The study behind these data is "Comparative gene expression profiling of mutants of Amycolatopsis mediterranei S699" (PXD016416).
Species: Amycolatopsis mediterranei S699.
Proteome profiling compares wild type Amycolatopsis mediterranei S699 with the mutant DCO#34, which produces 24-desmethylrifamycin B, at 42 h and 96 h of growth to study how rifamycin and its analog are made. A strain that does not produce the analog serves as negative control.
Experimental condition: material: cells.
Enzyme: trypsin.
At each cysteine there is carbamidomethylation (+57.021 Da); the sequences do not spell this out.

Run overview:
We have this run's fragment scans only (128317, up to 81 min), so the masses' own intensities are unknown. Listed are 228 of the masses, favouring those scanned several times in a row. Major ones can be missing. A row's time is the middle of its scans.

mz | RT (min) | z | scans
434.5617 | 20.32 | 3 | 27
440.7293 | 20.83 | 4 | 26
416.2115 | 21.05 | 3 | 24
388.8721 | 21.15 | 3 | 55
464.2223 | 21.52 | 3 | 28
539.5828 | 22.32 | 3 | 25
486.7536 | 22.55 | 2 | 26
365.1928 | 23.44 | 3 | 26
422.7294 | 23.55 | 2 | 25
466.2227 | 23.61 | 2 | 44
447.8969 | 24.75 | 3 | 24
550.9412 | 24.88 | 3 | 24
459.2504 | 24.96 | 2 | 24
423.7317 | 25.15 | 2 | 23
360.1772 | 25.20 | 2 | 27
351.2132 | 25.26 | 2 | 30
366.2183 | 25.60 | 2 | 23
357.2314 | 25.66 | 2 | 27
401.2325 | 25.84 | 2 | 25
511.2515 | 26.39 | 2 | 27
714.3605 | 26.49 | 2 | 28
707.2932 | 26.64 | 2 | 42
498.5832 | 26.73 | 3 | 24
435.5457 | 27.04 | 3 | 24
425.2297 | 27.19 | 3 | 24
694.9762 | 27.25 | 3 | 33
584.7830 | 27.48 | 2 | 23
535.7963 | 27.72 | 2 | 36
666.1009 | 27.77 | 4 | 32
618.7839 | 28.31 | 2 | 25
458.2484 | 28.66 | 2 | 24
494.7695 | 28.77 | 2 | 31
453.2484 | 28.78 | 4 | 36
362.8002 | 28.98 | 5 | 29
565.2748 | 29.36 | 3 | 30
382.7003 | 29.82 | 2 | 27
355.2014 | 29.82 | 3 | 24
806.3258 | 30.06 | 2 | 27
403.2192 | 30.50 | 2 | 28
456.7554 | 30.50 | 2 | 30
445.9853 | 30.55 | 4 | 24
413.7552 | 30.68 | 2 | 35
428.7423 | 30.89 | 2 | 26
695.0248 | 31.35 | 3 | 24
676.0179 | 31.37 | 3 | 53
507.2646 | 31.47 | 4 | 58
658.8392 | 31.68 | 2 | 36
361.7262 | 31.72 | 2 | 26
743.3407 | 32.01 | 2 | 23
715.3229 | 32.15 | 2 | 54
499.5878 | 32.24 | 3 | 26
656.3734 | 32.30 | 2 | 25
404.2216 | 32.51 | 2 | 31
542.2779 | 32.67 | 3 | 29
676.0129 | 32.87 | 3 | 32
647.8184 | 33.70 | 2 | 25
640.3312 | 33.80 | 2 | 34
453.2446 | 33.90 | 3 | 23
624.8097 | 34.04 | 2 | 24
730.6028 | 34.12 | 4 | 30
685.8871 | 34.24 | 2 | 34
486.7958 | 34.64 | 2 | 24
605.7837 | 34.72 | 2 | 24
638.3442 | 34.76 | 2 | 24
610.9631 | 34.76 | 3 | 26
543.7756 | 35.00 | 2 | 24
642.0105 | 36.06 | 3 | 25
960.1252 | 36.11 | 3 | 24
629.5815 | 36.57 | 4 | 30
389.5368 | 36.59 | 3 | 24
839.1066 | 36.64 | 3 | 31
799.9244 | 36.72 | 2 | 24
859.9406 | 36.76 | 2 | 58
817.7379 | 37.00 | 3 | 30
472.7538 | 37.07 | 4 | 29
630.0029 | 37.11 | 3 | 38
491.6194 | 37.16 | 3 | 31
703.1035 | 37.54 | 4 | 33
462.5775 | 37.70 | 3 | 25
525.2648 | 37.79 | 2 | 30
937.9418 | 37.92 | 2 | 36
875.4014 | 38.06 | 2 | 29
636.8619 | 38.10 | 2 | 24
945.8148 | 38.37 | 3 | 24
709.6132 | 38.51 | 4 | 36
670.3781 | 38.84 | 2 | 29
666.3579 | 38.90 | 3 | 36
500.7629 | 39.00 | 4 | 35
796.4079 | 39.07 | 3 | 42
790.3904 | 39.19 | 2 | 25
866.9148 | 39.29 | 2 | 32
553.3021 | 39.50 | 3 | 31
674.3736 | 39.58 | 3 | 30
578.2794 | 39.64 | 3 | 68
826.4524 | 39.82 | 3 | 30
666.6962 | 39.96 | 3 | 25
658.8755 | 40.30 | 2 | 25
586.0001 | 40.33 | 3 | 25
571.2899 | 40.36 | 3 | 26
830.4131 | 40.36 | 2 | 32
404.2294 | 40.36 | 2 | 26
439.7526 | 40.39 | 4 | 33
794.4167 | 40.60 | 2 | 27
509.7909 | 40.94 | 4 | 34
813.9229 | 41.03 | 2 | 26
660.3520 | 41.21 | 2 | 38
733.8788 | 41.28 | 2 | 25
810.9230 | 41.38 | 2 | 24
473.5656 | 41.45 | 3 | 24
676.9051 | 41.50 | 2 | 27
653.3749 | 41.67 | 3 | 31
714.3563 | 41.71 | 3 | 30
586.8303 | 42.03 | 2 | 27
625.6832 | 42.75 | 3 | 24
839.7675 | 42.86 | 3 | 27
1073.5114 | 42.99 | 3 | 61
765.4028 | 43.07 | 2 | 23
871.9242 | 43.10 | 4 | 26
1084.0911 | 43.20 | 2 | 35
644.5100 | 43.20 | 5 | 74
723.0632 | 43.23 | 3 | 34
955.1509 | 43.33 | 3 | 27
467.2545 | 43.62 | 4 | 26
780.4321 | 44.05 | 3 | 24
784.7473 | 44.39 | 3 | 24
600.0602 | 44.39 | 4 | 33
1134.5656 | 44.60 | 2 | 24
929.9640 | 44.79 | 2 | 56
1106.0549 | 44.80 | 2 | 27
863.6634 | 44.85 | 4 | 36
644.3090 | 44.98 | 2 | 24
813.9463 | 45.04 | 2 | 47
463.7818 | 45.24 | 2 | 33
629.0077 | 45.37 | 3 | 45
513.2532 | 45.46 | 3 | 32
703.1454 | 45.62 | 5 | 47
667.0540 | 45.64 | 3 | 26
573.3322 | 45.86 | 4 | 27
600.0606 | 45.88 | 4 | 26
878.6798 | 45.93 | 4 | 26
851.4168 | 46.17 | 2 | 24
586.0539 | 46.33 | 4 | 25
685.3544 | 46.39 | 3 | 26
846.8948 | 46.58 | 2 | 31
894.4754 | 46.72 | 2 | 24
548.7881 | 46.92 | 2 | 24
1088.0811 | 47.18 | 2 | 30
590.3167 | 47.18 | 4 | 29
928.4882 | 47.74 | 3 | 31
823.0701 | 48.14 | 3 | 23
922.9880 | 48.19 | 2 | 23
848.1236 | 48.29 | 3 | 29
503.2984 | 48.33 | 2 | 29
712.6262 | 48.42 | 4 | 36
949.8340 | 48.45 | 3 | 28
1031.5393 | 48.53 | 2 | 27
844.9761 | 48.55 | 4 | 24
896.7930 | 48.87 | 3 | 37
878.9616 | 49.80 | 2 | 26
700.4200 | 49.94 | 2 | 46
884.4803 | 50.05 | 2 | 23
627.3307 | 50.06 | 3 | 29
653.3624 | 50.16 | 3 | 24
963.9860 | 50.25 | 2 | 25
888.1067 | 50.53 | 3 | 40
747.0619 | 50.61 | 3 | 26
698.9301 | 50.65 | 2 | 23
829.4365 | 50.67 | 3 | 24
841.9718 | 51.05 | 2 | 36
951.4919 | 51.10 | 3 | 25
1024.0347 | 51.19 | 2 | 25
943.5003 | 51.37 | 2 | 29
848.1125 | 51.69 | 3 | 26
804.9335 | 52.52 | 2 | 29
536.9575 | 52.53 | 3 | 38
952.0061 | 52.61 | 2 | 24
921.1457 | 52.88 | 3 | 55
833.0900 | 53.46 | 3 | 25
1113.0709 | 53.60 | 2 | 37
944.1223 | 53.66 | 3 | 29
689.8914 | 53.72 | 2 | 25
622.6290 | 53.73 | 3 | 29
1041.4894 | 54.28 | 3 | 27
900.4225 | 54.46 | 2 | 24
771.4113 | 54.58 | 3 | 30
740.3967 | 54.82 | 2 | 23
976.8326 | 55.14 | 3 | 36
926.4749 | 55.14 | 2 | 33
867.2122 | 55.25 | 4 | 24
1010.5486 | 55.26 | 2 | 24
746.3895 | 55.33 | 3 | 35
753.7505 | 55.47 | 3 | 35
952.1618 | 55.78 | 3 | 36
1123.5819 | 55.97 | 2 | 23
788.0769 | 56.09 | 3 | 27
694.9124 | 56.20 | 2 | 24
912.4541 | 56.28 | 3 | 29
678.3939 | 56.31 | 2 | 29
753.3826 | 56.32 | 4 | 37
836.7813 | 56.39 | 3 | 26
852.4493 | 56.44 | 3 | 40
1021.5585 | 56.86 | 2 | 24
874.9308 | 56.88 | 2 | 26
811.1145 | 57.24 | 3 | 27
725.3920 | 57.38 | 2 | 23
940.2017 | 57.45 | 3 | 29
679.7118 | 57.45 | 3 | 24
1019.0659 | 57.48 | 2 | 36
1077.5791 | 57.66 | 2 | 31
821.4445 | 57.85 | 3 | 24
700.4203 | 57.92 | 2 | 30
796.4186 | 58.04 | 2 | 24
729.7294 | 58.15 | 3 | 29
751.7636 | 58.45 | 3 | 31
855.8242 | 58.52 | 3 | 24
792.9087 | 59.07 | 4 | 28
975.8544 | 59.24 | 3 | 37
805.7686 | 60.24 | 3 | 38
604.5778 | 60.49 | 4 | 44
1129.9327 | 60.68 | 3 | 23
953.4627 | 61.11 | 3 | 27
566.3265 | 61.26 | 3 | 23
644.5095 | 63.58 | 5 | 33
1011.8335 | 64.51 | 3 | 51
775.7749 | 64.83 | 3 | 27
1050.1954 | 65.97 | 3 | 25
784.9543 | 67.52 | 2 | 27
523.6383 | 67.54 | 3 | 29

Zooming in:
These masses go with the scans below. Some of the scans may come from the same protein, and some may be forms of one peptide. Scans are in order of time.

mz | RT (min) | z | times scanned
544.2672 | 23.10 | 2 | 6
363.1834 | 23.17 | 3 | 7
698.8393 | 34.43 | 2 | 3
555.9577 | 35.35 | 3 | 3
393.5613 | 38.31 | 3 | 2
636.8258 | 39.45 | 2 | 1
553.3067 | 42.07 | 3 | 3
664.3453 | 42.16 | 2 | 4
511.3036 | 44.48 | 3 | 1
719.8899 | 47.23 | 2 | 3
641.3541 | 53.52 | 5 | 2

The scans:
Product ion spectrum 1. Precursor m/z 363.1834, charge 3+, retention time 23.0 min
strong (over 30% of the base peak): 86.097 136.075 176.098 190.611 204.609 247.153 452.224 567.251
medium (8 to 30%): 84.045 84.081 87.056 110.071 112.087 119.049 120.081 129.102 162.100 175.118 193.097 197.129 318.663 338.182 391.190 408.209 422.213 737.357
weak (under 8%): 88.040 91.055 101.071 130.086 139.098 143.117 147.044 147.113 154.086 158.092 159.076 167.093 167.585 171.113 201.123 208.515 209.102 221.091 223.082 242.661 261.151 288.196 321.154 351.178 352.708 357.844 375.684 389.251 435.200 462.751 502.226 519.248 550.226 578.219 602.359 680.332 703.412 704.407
Call: HAAAAFQSER [highly likely, 90%]
Source protein: L-carnitine dehydratase/bile acid-inducible protein F (RAM_13450, A0A9R0NV29)
Assigned peaks:
120.08,F immonium
175.12,y1
737.36,y6
112.09,R-NH3 immonium
110.07,H immonium
84.05,E-H2O immonium
391.19,y3
422.21,b5
351.18,b4
158.09,y1-NH3
502.23,y4-NH3
519.25,y4
209.10,b2
101.07,Q immonium

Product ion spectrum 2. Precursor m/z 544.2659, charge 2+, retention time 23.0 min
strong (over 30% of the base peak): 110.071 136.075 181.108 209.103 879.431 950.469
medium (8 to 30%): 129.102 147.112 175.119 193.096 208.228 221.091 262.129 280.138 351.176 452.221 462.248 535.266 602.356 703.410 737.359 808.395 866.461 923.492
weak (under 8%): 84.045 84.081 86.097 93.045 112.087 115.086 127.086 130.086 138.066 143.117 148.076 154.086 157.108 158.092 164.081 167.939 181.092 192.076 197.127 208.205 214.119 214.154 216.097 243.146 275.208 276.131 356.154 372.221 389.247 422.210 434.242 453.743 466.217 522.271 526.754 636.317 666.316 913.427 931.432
The same neutral mass as scan 1, at another charge and at about the same time. Recurring here: that scan's b2, b4, b5, y1 and y6.
Call: HAAAAFQSER [almost certain, 99%]
Source protein: L-carnitine dehydratase/bile acid-inducible protein F (RAM_13450, A0A9R0NV29)
Assigned peaks:
879.43,y8
110.07,H immonium
209.10,b2
950.47,y9
181.11,a2
808.40,y7
175.12,y1
535.27,prec-H2O(2+)
262.13,b3-H2O
737.36,y6
280.14,b3
351.18,b4
666.32,y5
112.09,R-NH3 immonium
422.21,b5
158.09,y1-NH3
913.43,b9
276.13,internal FQ
157.11,y1-H2O
214.12,internal AAA
216.10,internal QS
84.05,E-H2O immonium

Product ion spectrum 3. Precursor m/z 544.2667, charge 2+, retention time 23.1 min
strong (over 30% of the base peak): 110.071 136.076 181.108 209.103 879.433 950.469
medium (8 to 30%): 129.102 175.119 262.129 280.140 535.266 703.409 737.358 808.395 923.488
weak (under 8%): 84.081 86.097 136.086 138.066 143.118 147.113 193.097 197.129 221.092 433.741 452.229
The same precursor as scan 2 and at about the same time. Shared peaks include scan 2's b2, b3, y1, y6, y7, y8 and y9.
Call: HAAAAFQSER [almost certain, 99%]
Source protein: L-carnitine dehydratase/bile acid-inducible protein F (RAM_13450, A0A9R0NV29)
Assigned peaks:
110.07,H immonium
879.43,y8
209.10,b2
181.11,a2
950.47,y9
808.40,y7
175.12,y1
535.27,prec-H2O(2+)
262.13,b3-H2O
280.14,b3
737.36,y6

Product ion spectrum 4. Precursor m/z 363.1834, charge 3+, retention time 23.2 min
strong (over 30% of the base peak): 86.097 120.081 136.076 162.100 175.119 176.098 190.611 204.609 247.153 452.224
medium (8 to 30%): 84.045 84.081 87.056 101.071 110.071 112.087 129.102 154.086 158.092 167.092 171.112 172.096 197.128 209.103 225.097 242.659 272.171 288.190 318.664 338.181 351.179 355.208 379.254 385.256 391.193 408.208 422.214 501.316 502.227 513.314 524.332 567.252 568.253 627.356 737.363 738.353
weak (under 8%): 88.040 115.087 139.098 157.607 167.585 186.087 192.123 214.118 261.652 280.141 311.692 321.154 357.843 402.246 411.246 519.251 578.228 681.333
The same precursor as scan 1 and at about the same time. The peaks in common include scan 1's b2, b4, b5, y1, y3, y4 and y6.
Call: HAAAAFQSER [highly likely, 90%]
Source protein: L-carnitine dehydratase/bile acid-inducible protein F (RAM_13450, A0A9R0NV29)
Assigned peaks:
120.08,F immonium
175.12,y1
158.09,y1-NH3
422.21,b5
112.09,R-NH3 immonium
391.19,y3
110.07,H immonium
84.05,E-H2O immonium
351.18,b4
737.36,y6
502.23,y4-NH3
101.07,Q immonium
209.10,b2
519.25,y4
280.14,b3
214.12,internal AAA

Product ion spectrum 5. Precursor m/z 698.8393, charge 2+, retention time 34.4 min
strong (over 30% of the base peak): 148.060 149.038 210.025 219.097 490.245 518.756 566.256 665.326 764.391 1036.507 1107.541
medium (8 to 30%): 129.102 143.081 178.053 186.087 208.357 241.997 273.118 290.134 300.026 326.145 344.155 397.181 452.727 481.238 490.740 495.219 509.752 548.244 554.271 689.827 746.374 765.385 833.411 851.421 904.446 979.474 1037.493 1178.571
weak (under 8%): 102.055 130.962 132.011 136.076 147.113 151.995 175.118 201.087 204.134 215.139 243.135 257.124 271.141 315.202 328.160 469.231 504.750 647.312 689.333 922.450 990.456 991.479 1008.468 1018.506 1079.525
Call: EVEHAVVSAGGAAAE [almost certain, 99%]
Source protein: L-carnitine dehydratase/bile acid-inducible protein F (RAM_13450, A0A9R0NV29)
Assigned peaks:
219.10,y2
148.06,y1
518.76,b11(2+)
1036.51,b11
764.39,b7
665.33,b6
1107.54,b12
566.26,b5
490.25,b10(2+)
509.75,b11-H2O(2+)
833.41,b8-H2O
904.45,b9-H2O
554.27,b12(2+)
746.37,b7-H2O
1178.57,b13
851.42,b8
689.83,prec-H2O(2+)
452.73,b9-H2O(2+)
481.24,b10-H2O(2+)
979.47,b10
143.08,internal AA
290.13,y3
186.09,internal AGG
495.22,b4
548.24,b5-H2O
273.12,internal SAGG
647.31,b6-H2O
257.12,internal AGGA
201.09,y2-H2O
102.06,a1
271.14,internal GAAA

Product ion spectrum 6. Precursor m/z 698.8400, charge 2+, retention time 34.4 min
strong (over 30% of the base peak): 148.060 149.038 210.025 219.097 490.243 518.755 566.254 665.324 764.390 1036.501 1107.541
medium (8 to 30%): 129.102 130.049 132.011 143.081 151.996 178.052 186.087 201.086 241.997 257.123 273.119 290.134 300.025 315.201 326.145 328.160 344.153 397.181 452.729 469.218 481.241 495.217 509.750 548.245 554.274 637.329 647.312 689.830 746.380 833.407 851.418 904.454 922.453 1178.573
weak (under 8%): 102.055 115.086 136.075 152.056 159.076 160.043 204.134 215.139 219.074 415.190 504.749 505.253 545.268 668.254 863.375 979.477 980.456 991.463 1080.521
The same precursor as scan 5 and at about the same time. The peaks in common include scan 5's b11, b11(2+), b12, b12(2+), b13, y1, y2 and y3.
Call: EVEHAVVSAGGAAAE [almost certain, 99%]
Source protein: L-carnitine dehydratase/bile acid-inducible protein F (RAM_13450, A0A9R0NV29)
Assigned peaks:
148.06,y1
219.10,y2
665.32,b6
1036.50,b11
764.39,b7
518.76,b11(2+)
566.25,b5
1107.54,b12
490.24,b10(2+)
904.45,b9-H2O
746.38,b7-H2O
143.08,internal AA
509.75,b11-H2O(2+)
257.12,internal AGGA
452.73,b9-H2O(2+)
833.41,b8-H2O
1178.57,b13
647.31,b6-H2O
186.09,internal AGG
554.27,b12(2+)
851.42,b8
548.25,b5-H2O
495.22,b4
481.24,b10-H2O(2+)
290.13,y3
201.09,y2-H2O
273.12,internal SAGG
922.45,b9
637.33,a6
689.83,prec-H2O(2+)
130.05,y1-H2O
115.09,internal AA-CO
545.27,b12-H2O(2+)
102.06,a1
979.48,b10
159.08,internal SA

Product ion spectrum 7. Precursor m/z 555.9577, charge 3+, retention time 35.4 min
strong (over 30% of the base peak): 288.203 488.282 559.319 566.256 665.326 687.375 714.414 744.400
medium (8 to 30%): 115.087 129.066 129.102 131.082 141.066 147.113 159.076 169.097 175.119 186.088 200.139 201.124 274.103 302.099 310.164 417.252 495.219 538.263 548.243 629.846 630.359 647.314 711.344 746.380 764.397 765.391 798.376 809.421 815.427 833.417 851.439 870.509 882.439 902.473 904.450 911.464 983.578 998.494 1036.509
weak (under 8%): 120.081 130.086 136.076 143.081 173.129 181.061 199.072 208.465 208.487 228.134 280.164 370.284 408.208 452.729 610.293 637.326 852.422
Relative to scan 6, this peptide measures about 269.19 Da heavier. Shared peaks include scan 6's b4, b5, b6, b7 and b11. Shifted by that mass: that scan's y1 to 417.25 (y3 here), y2 to 488.28 (y4 here), y3 to 559.32 (y5 here).
Call: EVEHAVVSAGGAAAELR [almost certain, 99%]
Source protein: L-carnitine dehydratase/bile acid-inducible protein F (RAM_13450, A0A9R0NV29)
Assigned peaks:
559.32,y5
744.40,y8
488.28,y4
665.33,b6
288.20,y2
687.38,y7
566.26,b5
764.40,b7
647.31,b6-H2O
815.43,y9
175.12,y1
833.42,b8-H2O
630.36,y6
417.25,y3
159.08,internal SA
902.47,y10
186.09,internal AGG
1036.51,b11
746.38,b16(2+)
548.24,b5-H2O
851.44,b8
201.12,a2
131.08,internal SA-CO
141.07,internal SA-H2O
129.07,internal AG
495.22,b4
538.26,a5
115.09,internal AA-CO
904.45,b9-H2O
452.73,b9-H2O(2+)
280.16,y5(2+)
143.08,internal AA
637.33,a6
Likely co-fragmented peptide: ISISTSGGSFR (2+), giving y6 610.29, y7 711.34, y8 798.38, y9 911.46, y10 998.49

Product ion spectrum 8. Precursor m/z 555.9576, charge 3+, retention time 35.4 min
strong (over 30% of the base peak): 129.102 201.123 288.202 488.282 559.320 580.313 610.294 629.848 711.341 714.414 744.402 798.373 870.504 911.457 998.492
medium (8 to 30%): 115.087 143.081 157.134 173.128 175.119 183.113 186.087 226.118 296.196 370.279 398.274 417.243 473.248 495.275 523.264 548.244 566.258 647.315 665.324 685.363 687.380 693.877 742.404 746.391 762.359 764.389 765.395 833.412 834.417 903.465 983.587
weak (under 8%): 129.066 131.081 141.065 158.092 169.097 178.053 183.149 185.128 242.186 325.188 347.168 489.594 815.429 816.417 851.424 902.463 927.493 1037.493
The same precursor as scan 7 and at about the same time. Recurring here: scan 7's y2, y3, y4, y5, y7, y8, y9 and y10.
Call: EVEHAVVSAGGAAAELR [almost certain, 99%]
Source protein: L-carnitine dehydratase/bile acid-inducible protein F (RAM_13450, A0A9R0NV29)
Assigned peaks:
559.32,y5
488.28,y4
744.40,y8
201.12,a2
288.20,y2
175.12,y1
665.32,b6
687.38,y7
566.26,b5
186.09,internal AGG
647.32,b6-H2O
548.24,b5-H2O
764.39,b7
746.39,b7-H2O
833.41,b8-H2O
417.24,y3
158.09,y1-NH3
815.43,y9
902.46,y10
851.42,b8
Likely co-fragmented peptide: ISISTSGGSFR (2+), giving y5 523.26, y6 610.29, y7 711.34, y8 798.37, y9 911.46, y10 998.49

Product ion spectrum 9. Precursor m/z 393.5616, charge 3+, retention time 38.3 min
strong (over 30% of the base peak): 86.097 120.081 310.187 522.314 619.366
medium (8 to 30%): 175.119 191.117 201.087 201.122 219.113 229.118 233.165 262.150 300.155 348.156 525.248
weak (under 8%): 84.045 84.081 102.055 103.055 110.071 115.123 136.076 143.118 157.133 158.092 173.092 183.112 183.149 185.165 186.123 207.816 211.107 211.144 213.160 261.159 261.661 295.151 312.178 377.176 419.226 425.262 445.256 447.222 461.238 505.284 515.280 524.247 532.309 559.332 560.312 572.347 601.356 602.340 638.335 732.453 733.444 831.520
Call: FAEVLPPIHR [almost certain, 99%]
Source protein: Isochorismatase (RAM_46145, A0A9R0UE07)
Assigned peaks:
120.08,F immonium
619.37,y5
522.31,y4
310.19,y5(2+)
86.10,L/I immonium
191.12,a2
219.11,b2
175.12,y1
201.09,internal AE
348.16,b3
229.12,internal EV
300.16,internal AEV
201.12,internal EV-CO
732.45,y6
312.18,y2
261.66,y4(2+)
425.26,y3
447.22,b4
602.34,y5-NH3
183.15,internal LP-CO
173.09,internal AE-CO
419.23,a4
185.17,internal VL-CO
505.28,y4-NH3
831.52,y7
211.11,internal EV-H2O
110.07,H immonium
295.15,y2-NH3
84.05,E-H2O immonium
211.14,internal LP
445.26,internal PPIH
213.16,internal VL
102.06,E immonium
532.31,a5
158.09,y1-NH3
560.31,b5

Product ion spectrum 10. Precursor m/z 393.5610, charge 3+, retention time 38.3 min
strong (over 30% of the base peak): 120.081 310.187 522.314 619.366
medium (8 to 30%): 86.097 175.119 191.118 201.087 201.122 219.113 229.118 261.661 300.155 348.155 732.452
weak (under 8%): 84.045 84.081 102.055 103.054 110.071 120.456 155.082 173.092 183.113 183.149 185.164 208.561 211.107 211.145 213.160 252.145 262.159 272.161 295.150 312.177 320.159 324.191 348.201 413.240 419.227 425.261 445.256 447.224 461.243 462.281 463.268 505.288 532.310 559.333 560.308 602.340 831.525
The same precursor as scan 9 and at about the same time. Recurring here: that scan's y2, y3, y4, y4(2+), y5, y5(2+), y6 and y7.
Call: FAEVLPPIHR [almost certain, 99%]
Source protein: Isochorismatase (RAM_46145, A0A9R0UE07)
Assigned peaks:
120.08,F immonium
619.37,y5
522.31,y4
310.19,y5(2+)
191.12,a2
86.10,L/I immonium
219.11,b2
201.09,internal AE
348.16,b3
175.12,y1
201.12,internal EV-CO
300.16,internal AEV
229.12,internal EV
261.66,y4(2+)
732.45,y6
312.18,y2
425.26,y3
447.22,b4
185.16,internal VL-CO
173.09,internal AE-CO
183.15,internal LP-CO
419.23,a4
110.07,H immonium
211.11,internal EV-H2O
560.31,b5
102.06,E immonium
602.34,y5-NH3
445.26,internal PPIH
505.29,y4-NH3
295.15,y2-NH3
831.53,y7
532.31,a5
213.16,internal VL
211.15,internal LP
413.24,internal AEVL
84.05,E-H2O immonium
348.20,internal PIH
320.16,a3

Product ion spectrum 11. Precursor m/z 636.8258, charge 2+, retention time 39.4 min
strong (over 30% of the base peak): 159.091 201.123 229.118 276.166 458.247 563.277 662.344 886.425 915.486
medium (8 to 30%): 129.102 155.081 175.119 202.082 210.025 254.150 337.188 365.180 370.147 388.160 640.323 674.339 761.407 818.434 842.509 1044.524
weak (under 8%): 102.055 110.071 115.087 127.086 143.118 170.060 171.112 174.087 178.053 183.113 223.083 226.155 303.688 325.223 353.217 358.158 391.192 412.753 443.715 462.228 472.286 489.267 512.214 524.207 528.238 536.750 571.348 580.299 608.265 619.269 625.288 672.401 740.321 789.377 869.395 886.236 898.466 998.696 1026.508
Call: DIEPGVVTADTR [almost certain, 99%]
Source protein: L-carnitine dehydratase/bile acid-inducible protein F (RAM_13450, A0A9R0NV29)
Assigned peaks:
201.12,a2
915.49,y9
276.17,y2
662.34,y6
563.28,y5
229.12,b2
458.25,y9(2+)
818.43,y8
254.15,internal PGV
155.08,internal PG
761.41,y7
1044.52,y10
175.12,y1
462.23,y4
353.22,internal PGVV
358.16,b3
102.06,E immonium
898.47,y9-NH3
391.19,y3
127.09,internal PG-CO

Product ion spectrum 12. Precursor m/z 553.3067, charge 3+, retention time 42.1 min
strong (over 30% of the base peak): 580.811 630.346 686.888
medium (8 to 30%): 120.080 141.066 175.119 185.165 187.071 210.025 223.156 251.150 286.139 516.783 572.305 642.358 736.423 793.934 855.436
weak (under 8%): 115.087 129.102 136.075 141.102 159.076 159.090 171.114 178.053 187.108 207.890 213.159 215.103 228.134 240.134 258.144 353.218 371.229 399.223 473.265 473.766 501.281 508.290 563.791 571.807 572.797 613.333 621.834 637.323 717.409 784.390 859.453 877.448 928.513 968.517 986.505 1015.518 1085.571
Call: ADVLVQSFRPGALER [almost certain, 99%]
Source protein: L-carnitine dehydratase/bile acid-inducible protein F (RAM_13450, A0A9R0NV29)
Assigned peaks:
630.35,y11(2+)
686.89,y12(2+)
580.81,y10(2+)
286.14,b3
736.42,y13(2+)
175.12,y1
516.78,y9(2+)
642.36,y6
185.17,internal VL-CO
793.93,y14(2+)
187.07,b2
120.08,F immonium
399.22,b4
213.16,internal VL
159.08,a2
258.14,a3
571.81,y10-H2O(2+)
473.27,y8(2+)
473.77,y8(2+) iso1
371.23,a4
187.11,internal DV-CO
228.13,internal VQ
621.83,y11-NH3(2+)
215.10,internal DV

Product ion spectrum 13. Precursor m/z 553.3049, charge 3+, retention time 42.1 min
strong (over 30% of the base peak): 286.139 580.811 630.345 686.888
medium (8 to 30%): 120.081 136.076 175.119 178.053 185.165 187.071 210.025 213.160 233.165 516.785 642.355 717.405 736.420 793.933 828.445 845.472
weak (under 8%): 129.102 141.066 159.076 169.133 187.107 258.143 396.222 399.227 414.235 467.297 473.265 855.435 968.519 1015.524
The same precursor as scan 12 and at about the same time. Shared peaks include scan 12's y6, y8(2+), y9(2+), y10(2+), y11(2+), y12(2+), y13(2+) and y14(2+).
Call: ADVLVQSFRPGALER [almost certain, 99%]
Source protein: L-carnitine dehydratase/bile acid-inducible protein F (RAM_13450, A0A9R0NV29)
Assigned peaks:
630.35,y11(2+)
686.89,y12(2+)
580.81,y10(2+)
286.14,b3
736.42,y13(2+)
175.12,y1
120.08,F immonium
516.79,y9(2+)
185.17,internal VL-CO
187.07,b2
642.36,y6
793.93,y14(2+)
213.16,internal VL
159.08,a2
258.14,a3
473.27,y8(2+)
1015.52,y9-NH3
399.23,b4

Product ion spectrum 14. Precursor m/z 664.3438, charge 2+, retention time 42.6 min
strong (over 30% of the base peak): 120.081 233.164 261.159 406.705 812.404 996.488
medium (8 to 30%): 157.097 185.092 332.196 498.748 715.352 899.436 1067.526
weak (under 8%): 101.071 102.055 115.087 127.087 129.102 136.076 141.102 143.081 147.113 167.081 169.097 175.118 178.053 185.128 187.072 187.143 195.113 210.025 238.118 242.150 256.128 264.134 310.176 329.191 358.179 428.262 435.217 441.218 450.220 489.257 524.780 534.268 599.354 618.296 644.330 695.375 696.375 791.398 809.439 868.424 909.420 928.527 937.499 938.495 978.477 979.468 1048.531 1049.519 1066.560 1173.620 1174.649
Call: FIAPSPPEGAWR [almost certain, 99%]
Source protein: Isochorismatase (RAM_46145, A0A9R0UE07)
Assigned peaks:
406.71,y7(2+)
996.49,y9
233.16,a2
261.16,b2
120.08,F immonium
812.40,y7
1067.53,y10
715.35,y6
899.44,y8
185.09,internal PS
498.75,y9(2+)
157.10,internal PS-CO
332.20,b3
358.18,y6(2+)
489.26,y4
141.10,internal AP-CO
175.12,y1
169.10,internal AP
534.27,y10(2+)
256.13,internal APS
441.22,y8-H2O(2+)
450.22,y8(2+)
618.30,y5
1049.52,y10-H2O
167.08,internal PS-H2O
979.47,y9-NH3
978.48,y9-H2O
185.13,internal IA
238.12,internal APS-H2O
195.11,internal PP
102.06,E immonium
187.07,internal EG

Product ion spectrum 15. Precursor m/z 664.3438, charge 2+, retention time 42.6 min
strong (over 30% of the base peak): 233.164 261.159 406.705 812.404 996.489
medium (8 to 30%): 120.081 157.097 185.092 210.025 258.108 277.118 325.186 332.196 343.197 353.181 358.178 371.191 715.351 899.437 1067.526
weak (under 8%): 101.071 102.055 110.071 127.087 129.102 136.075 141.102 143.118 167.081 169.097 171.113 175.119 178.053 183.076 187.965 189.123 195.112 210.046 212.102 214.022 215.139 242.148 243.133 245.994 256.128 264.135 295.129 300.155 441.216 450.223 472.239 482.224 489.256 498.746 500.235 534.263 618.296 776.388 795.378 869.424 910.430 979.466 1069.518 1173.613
The same precursor as scan 14 and at about the same time. The peaks in common include that scan's y7, y7(2+), y8, y8(2+), y9, y9(2+), y10 and y10(2+).
Call: FIAPSPPEGAWR [almost certain, 99%]
Source protein: Isochorismatase (RAM_46145, A0A9R0UE07)
Assigned peaks:
406.71,y7(2+)
233.16,a2
996.49,y9
261.16,b2
812.40,y7
715.35,y6
1067.53,y10
120.08,F immonium
899.44,y8
258.11,internal EGA
185.09,internal PS
157.10,internal PS-CO
353.18,internal APSP
332.20,b3
358.18,y6(2+)
498.75,y9(2+)
169.10,internal AP
489.26,y4
141.10,internal AP-CO
175.12,y1
256.13,internal APS
534.26,y10(2+)
441.22,y8-H2O(2+)
618.30,y5
167.08,internal PS-H2O
450.22,y8(2+)
795.38,y7-NH3
102.06,E immonium
979.47,y9-NH3
195.11,internal PP

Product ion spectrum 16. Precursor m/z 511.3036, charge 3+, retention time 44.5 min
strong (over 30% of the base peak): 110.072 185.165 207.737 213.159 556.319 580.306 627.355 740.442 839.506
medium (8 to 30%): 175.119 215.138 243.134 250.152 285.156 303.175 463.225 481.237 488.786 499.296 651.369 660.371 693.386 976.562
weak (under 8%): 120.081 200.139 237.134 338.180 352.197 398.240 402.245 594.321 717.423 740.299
Call: VLELTHVLAGPVAGR [almost certain, 99%]
Source protein: L-carnitine dehydratase/bile acid-inducible protein F (RAM_13450, A0A9R0NV29)
Assigned peaks:
185.17,a2
740.44,y8
627.36,y7
839.51,y9
556.32,y6
110.07,H immonium
213.16,b2
693.39,b6
481.24,internal ELTH
215.14,internal LT
660.37,y13(2+)
499.30,y5
976.56,y10
488.79,b9(2+)
250.15,y5(2+)
651.37,y13-H2O(2+)
175.12,y1
243.13,internal LE
303.18,y3
402.25,y4
338.18,internal THV
352.20,internal LTH
237.13,internal HV

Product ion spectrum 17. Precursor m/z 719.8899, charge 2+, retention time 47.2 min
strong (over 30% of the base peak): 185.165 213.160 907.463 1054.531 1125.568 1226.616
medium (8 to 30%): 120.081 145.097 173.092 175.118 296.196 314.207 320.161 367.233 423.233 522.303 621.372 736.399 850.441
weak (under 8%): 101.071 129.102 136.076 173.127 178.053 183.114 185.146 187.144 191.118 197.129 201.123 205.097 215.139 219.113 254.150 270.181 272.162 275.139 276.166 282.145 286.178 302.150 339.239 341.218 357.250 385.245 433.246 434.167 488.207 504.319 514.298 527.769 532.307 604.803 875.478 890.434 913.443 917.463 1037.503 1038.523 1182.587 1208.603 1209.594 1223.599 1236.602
Call: LVTAFGNDVVFTR [almost certain, 99%]
Source protein: Isochorismatase (RAM_46145, A0A9R0UE07)
Assigned peaks:
907.46,y8
1054.53,y9
185.17,a2
1226.62,y11
213.16,b2
1125.57,y10
120.08,F immonium
621.37,y5
423.23,y3
522.30,y4
850.44,y7
173.09,internal TA
314.21,b3
296.20,b3-H2O
145.10,internal TA-CO
367.23,b4-H2O
736.40,y6
175.12,y1
320.16,internal TAF
276.17,y2
890.43,y8-NH3
254.15,internal VTA-H2O
385.25,b4
434.17,internal FGND
201.12,internal VT
1037.50,y9-NH3
527.77,y9(2+)
191.12,internal AF-CO
173.13,internal VT-CO
272.16,internal VTA
183.11,internal VT-H2O
302.15,internal TAF-H2O
219.11,internal AF
205.10,internal FG
1209.59,y11-NH3
1208.60,y11-H2O
357.25,a4
604.80,y11-H2O(2+)
514.30,b5-H2O
917.46,b9

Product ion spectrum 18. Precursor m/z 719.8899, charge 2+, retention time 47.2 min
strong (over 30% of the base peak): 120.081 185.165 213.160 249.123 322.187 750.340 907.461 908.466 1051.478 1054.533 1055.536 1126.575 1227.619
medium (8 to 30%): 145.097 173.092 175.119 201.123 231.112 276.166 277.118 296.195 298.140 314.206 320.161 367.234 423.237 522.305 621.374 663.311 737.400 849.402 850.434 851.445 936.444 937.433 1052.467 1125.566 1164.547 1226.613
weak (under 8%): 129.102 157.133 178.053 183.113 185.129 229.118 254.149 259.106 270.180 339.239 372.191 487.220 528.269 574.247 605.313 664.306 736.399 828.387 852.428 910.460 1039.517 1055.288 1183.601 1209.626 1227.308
The same precursor as scan 17 and at about the same time. Shared peaks include that scan's y4, y5, y6, y7, y8, y9, y10 and y11.
Call: LVTAFGNDVVFTR [almost certain, 99%]
Source protein: Isochorismatase (RAM_46145, A0A9R0UE07)
Assigned peaks:
185.17,a2
213.16,b2
907.46,y8
120.08,F immonium
1054.53,y9
621.37,y5
175.12,y1
296.20,b3-H2O
423.24,y3
314.21,b3
522.31,y4
367.23,b4-H2O
850.43,y7
1226.61,y11
1125.57,y10
276.17,y2
320.16,internal TAF
736.40,y6
Likely co-fragmented peptide: EFLDSVSPEDFR (2+), giving b2 277.12, y2 322.19, y5 663.31, y6 750.34, y8 936.44, y10 1164.55

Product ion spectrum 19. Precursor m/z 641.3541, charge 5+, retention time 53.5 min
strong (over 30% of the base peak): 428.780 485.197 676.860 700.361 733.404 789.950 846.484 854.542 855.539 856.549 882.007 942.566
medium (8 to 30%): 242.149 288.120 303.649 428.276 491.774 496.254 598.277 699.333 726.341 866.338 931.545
Call: unassigned

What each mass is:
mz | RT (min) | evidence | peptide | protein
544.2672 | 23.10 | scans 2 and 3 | HAAAAFQSER | L-carnitine dehydratase/bile acid-inducible protein F (A0A9R0NV29)
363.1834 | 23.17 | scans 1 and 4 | HAAAAFQSER | L-carnitine dehydratase/bile acid-inducible protein F (A0A9R0NV29)
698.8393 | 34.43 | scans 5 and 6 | EVEHAVVSAGGAAAE | L-carnitine dehydratase/bile acid-inducible protein F (A0A9R0NV29)
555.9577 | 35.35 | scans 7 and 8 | EVEHAVVSAGGAAAELR | L-carnitine dehydratase/bile acid-inducible protein F (A0A9R0NV29)
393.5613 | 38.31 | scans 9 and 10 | FAEVLPPIHR | Isochorismatase (A0A9R0UE07)
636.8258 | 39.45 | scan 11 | DIEPGVVTADTR | L-carnitine dehydratase/bile acid-inducible protein F (A0A9R0NV29)
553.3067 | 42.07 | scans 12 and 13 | ADVLVQSFRPGALER | L-carnitine dehydratase/bile acid-inducible protein F (A0A9R0NV29)
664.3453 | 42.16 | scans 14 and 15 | FIAPSPPEGAWR | Isochorismatase (A0A9R0UE07)
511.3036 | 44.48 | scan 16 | VLELTHVLAGPVAGR | L-carnitine dehydratase/bile acid-inducible protein F (A0A9R0NV29)
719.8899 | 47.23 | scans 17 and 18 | LVTAFGNDVVFTR | Isochorismatase (A0A9R0UE07)
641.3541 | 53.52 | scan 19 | not assigned | -

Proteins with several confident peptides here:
- Scans 1, 2, 3, 4, 5, 6, 7, 8, 11, 12, 13 and 16: 6 peptides of L-carnitine dehydratase/bile acid-inducible protein F (RAM_13450, A0A9R0NV29). These scans cover residues 58-79, 143-159, 204-218 and 272-286 of its 445 residues.
- Scans 9, 10, 14, 15, 17 and 18: 3 peptides of Isochorismatase (RAM_46145, A0A9R0UE07). These scans cover residues 26-60 of its 176 residues.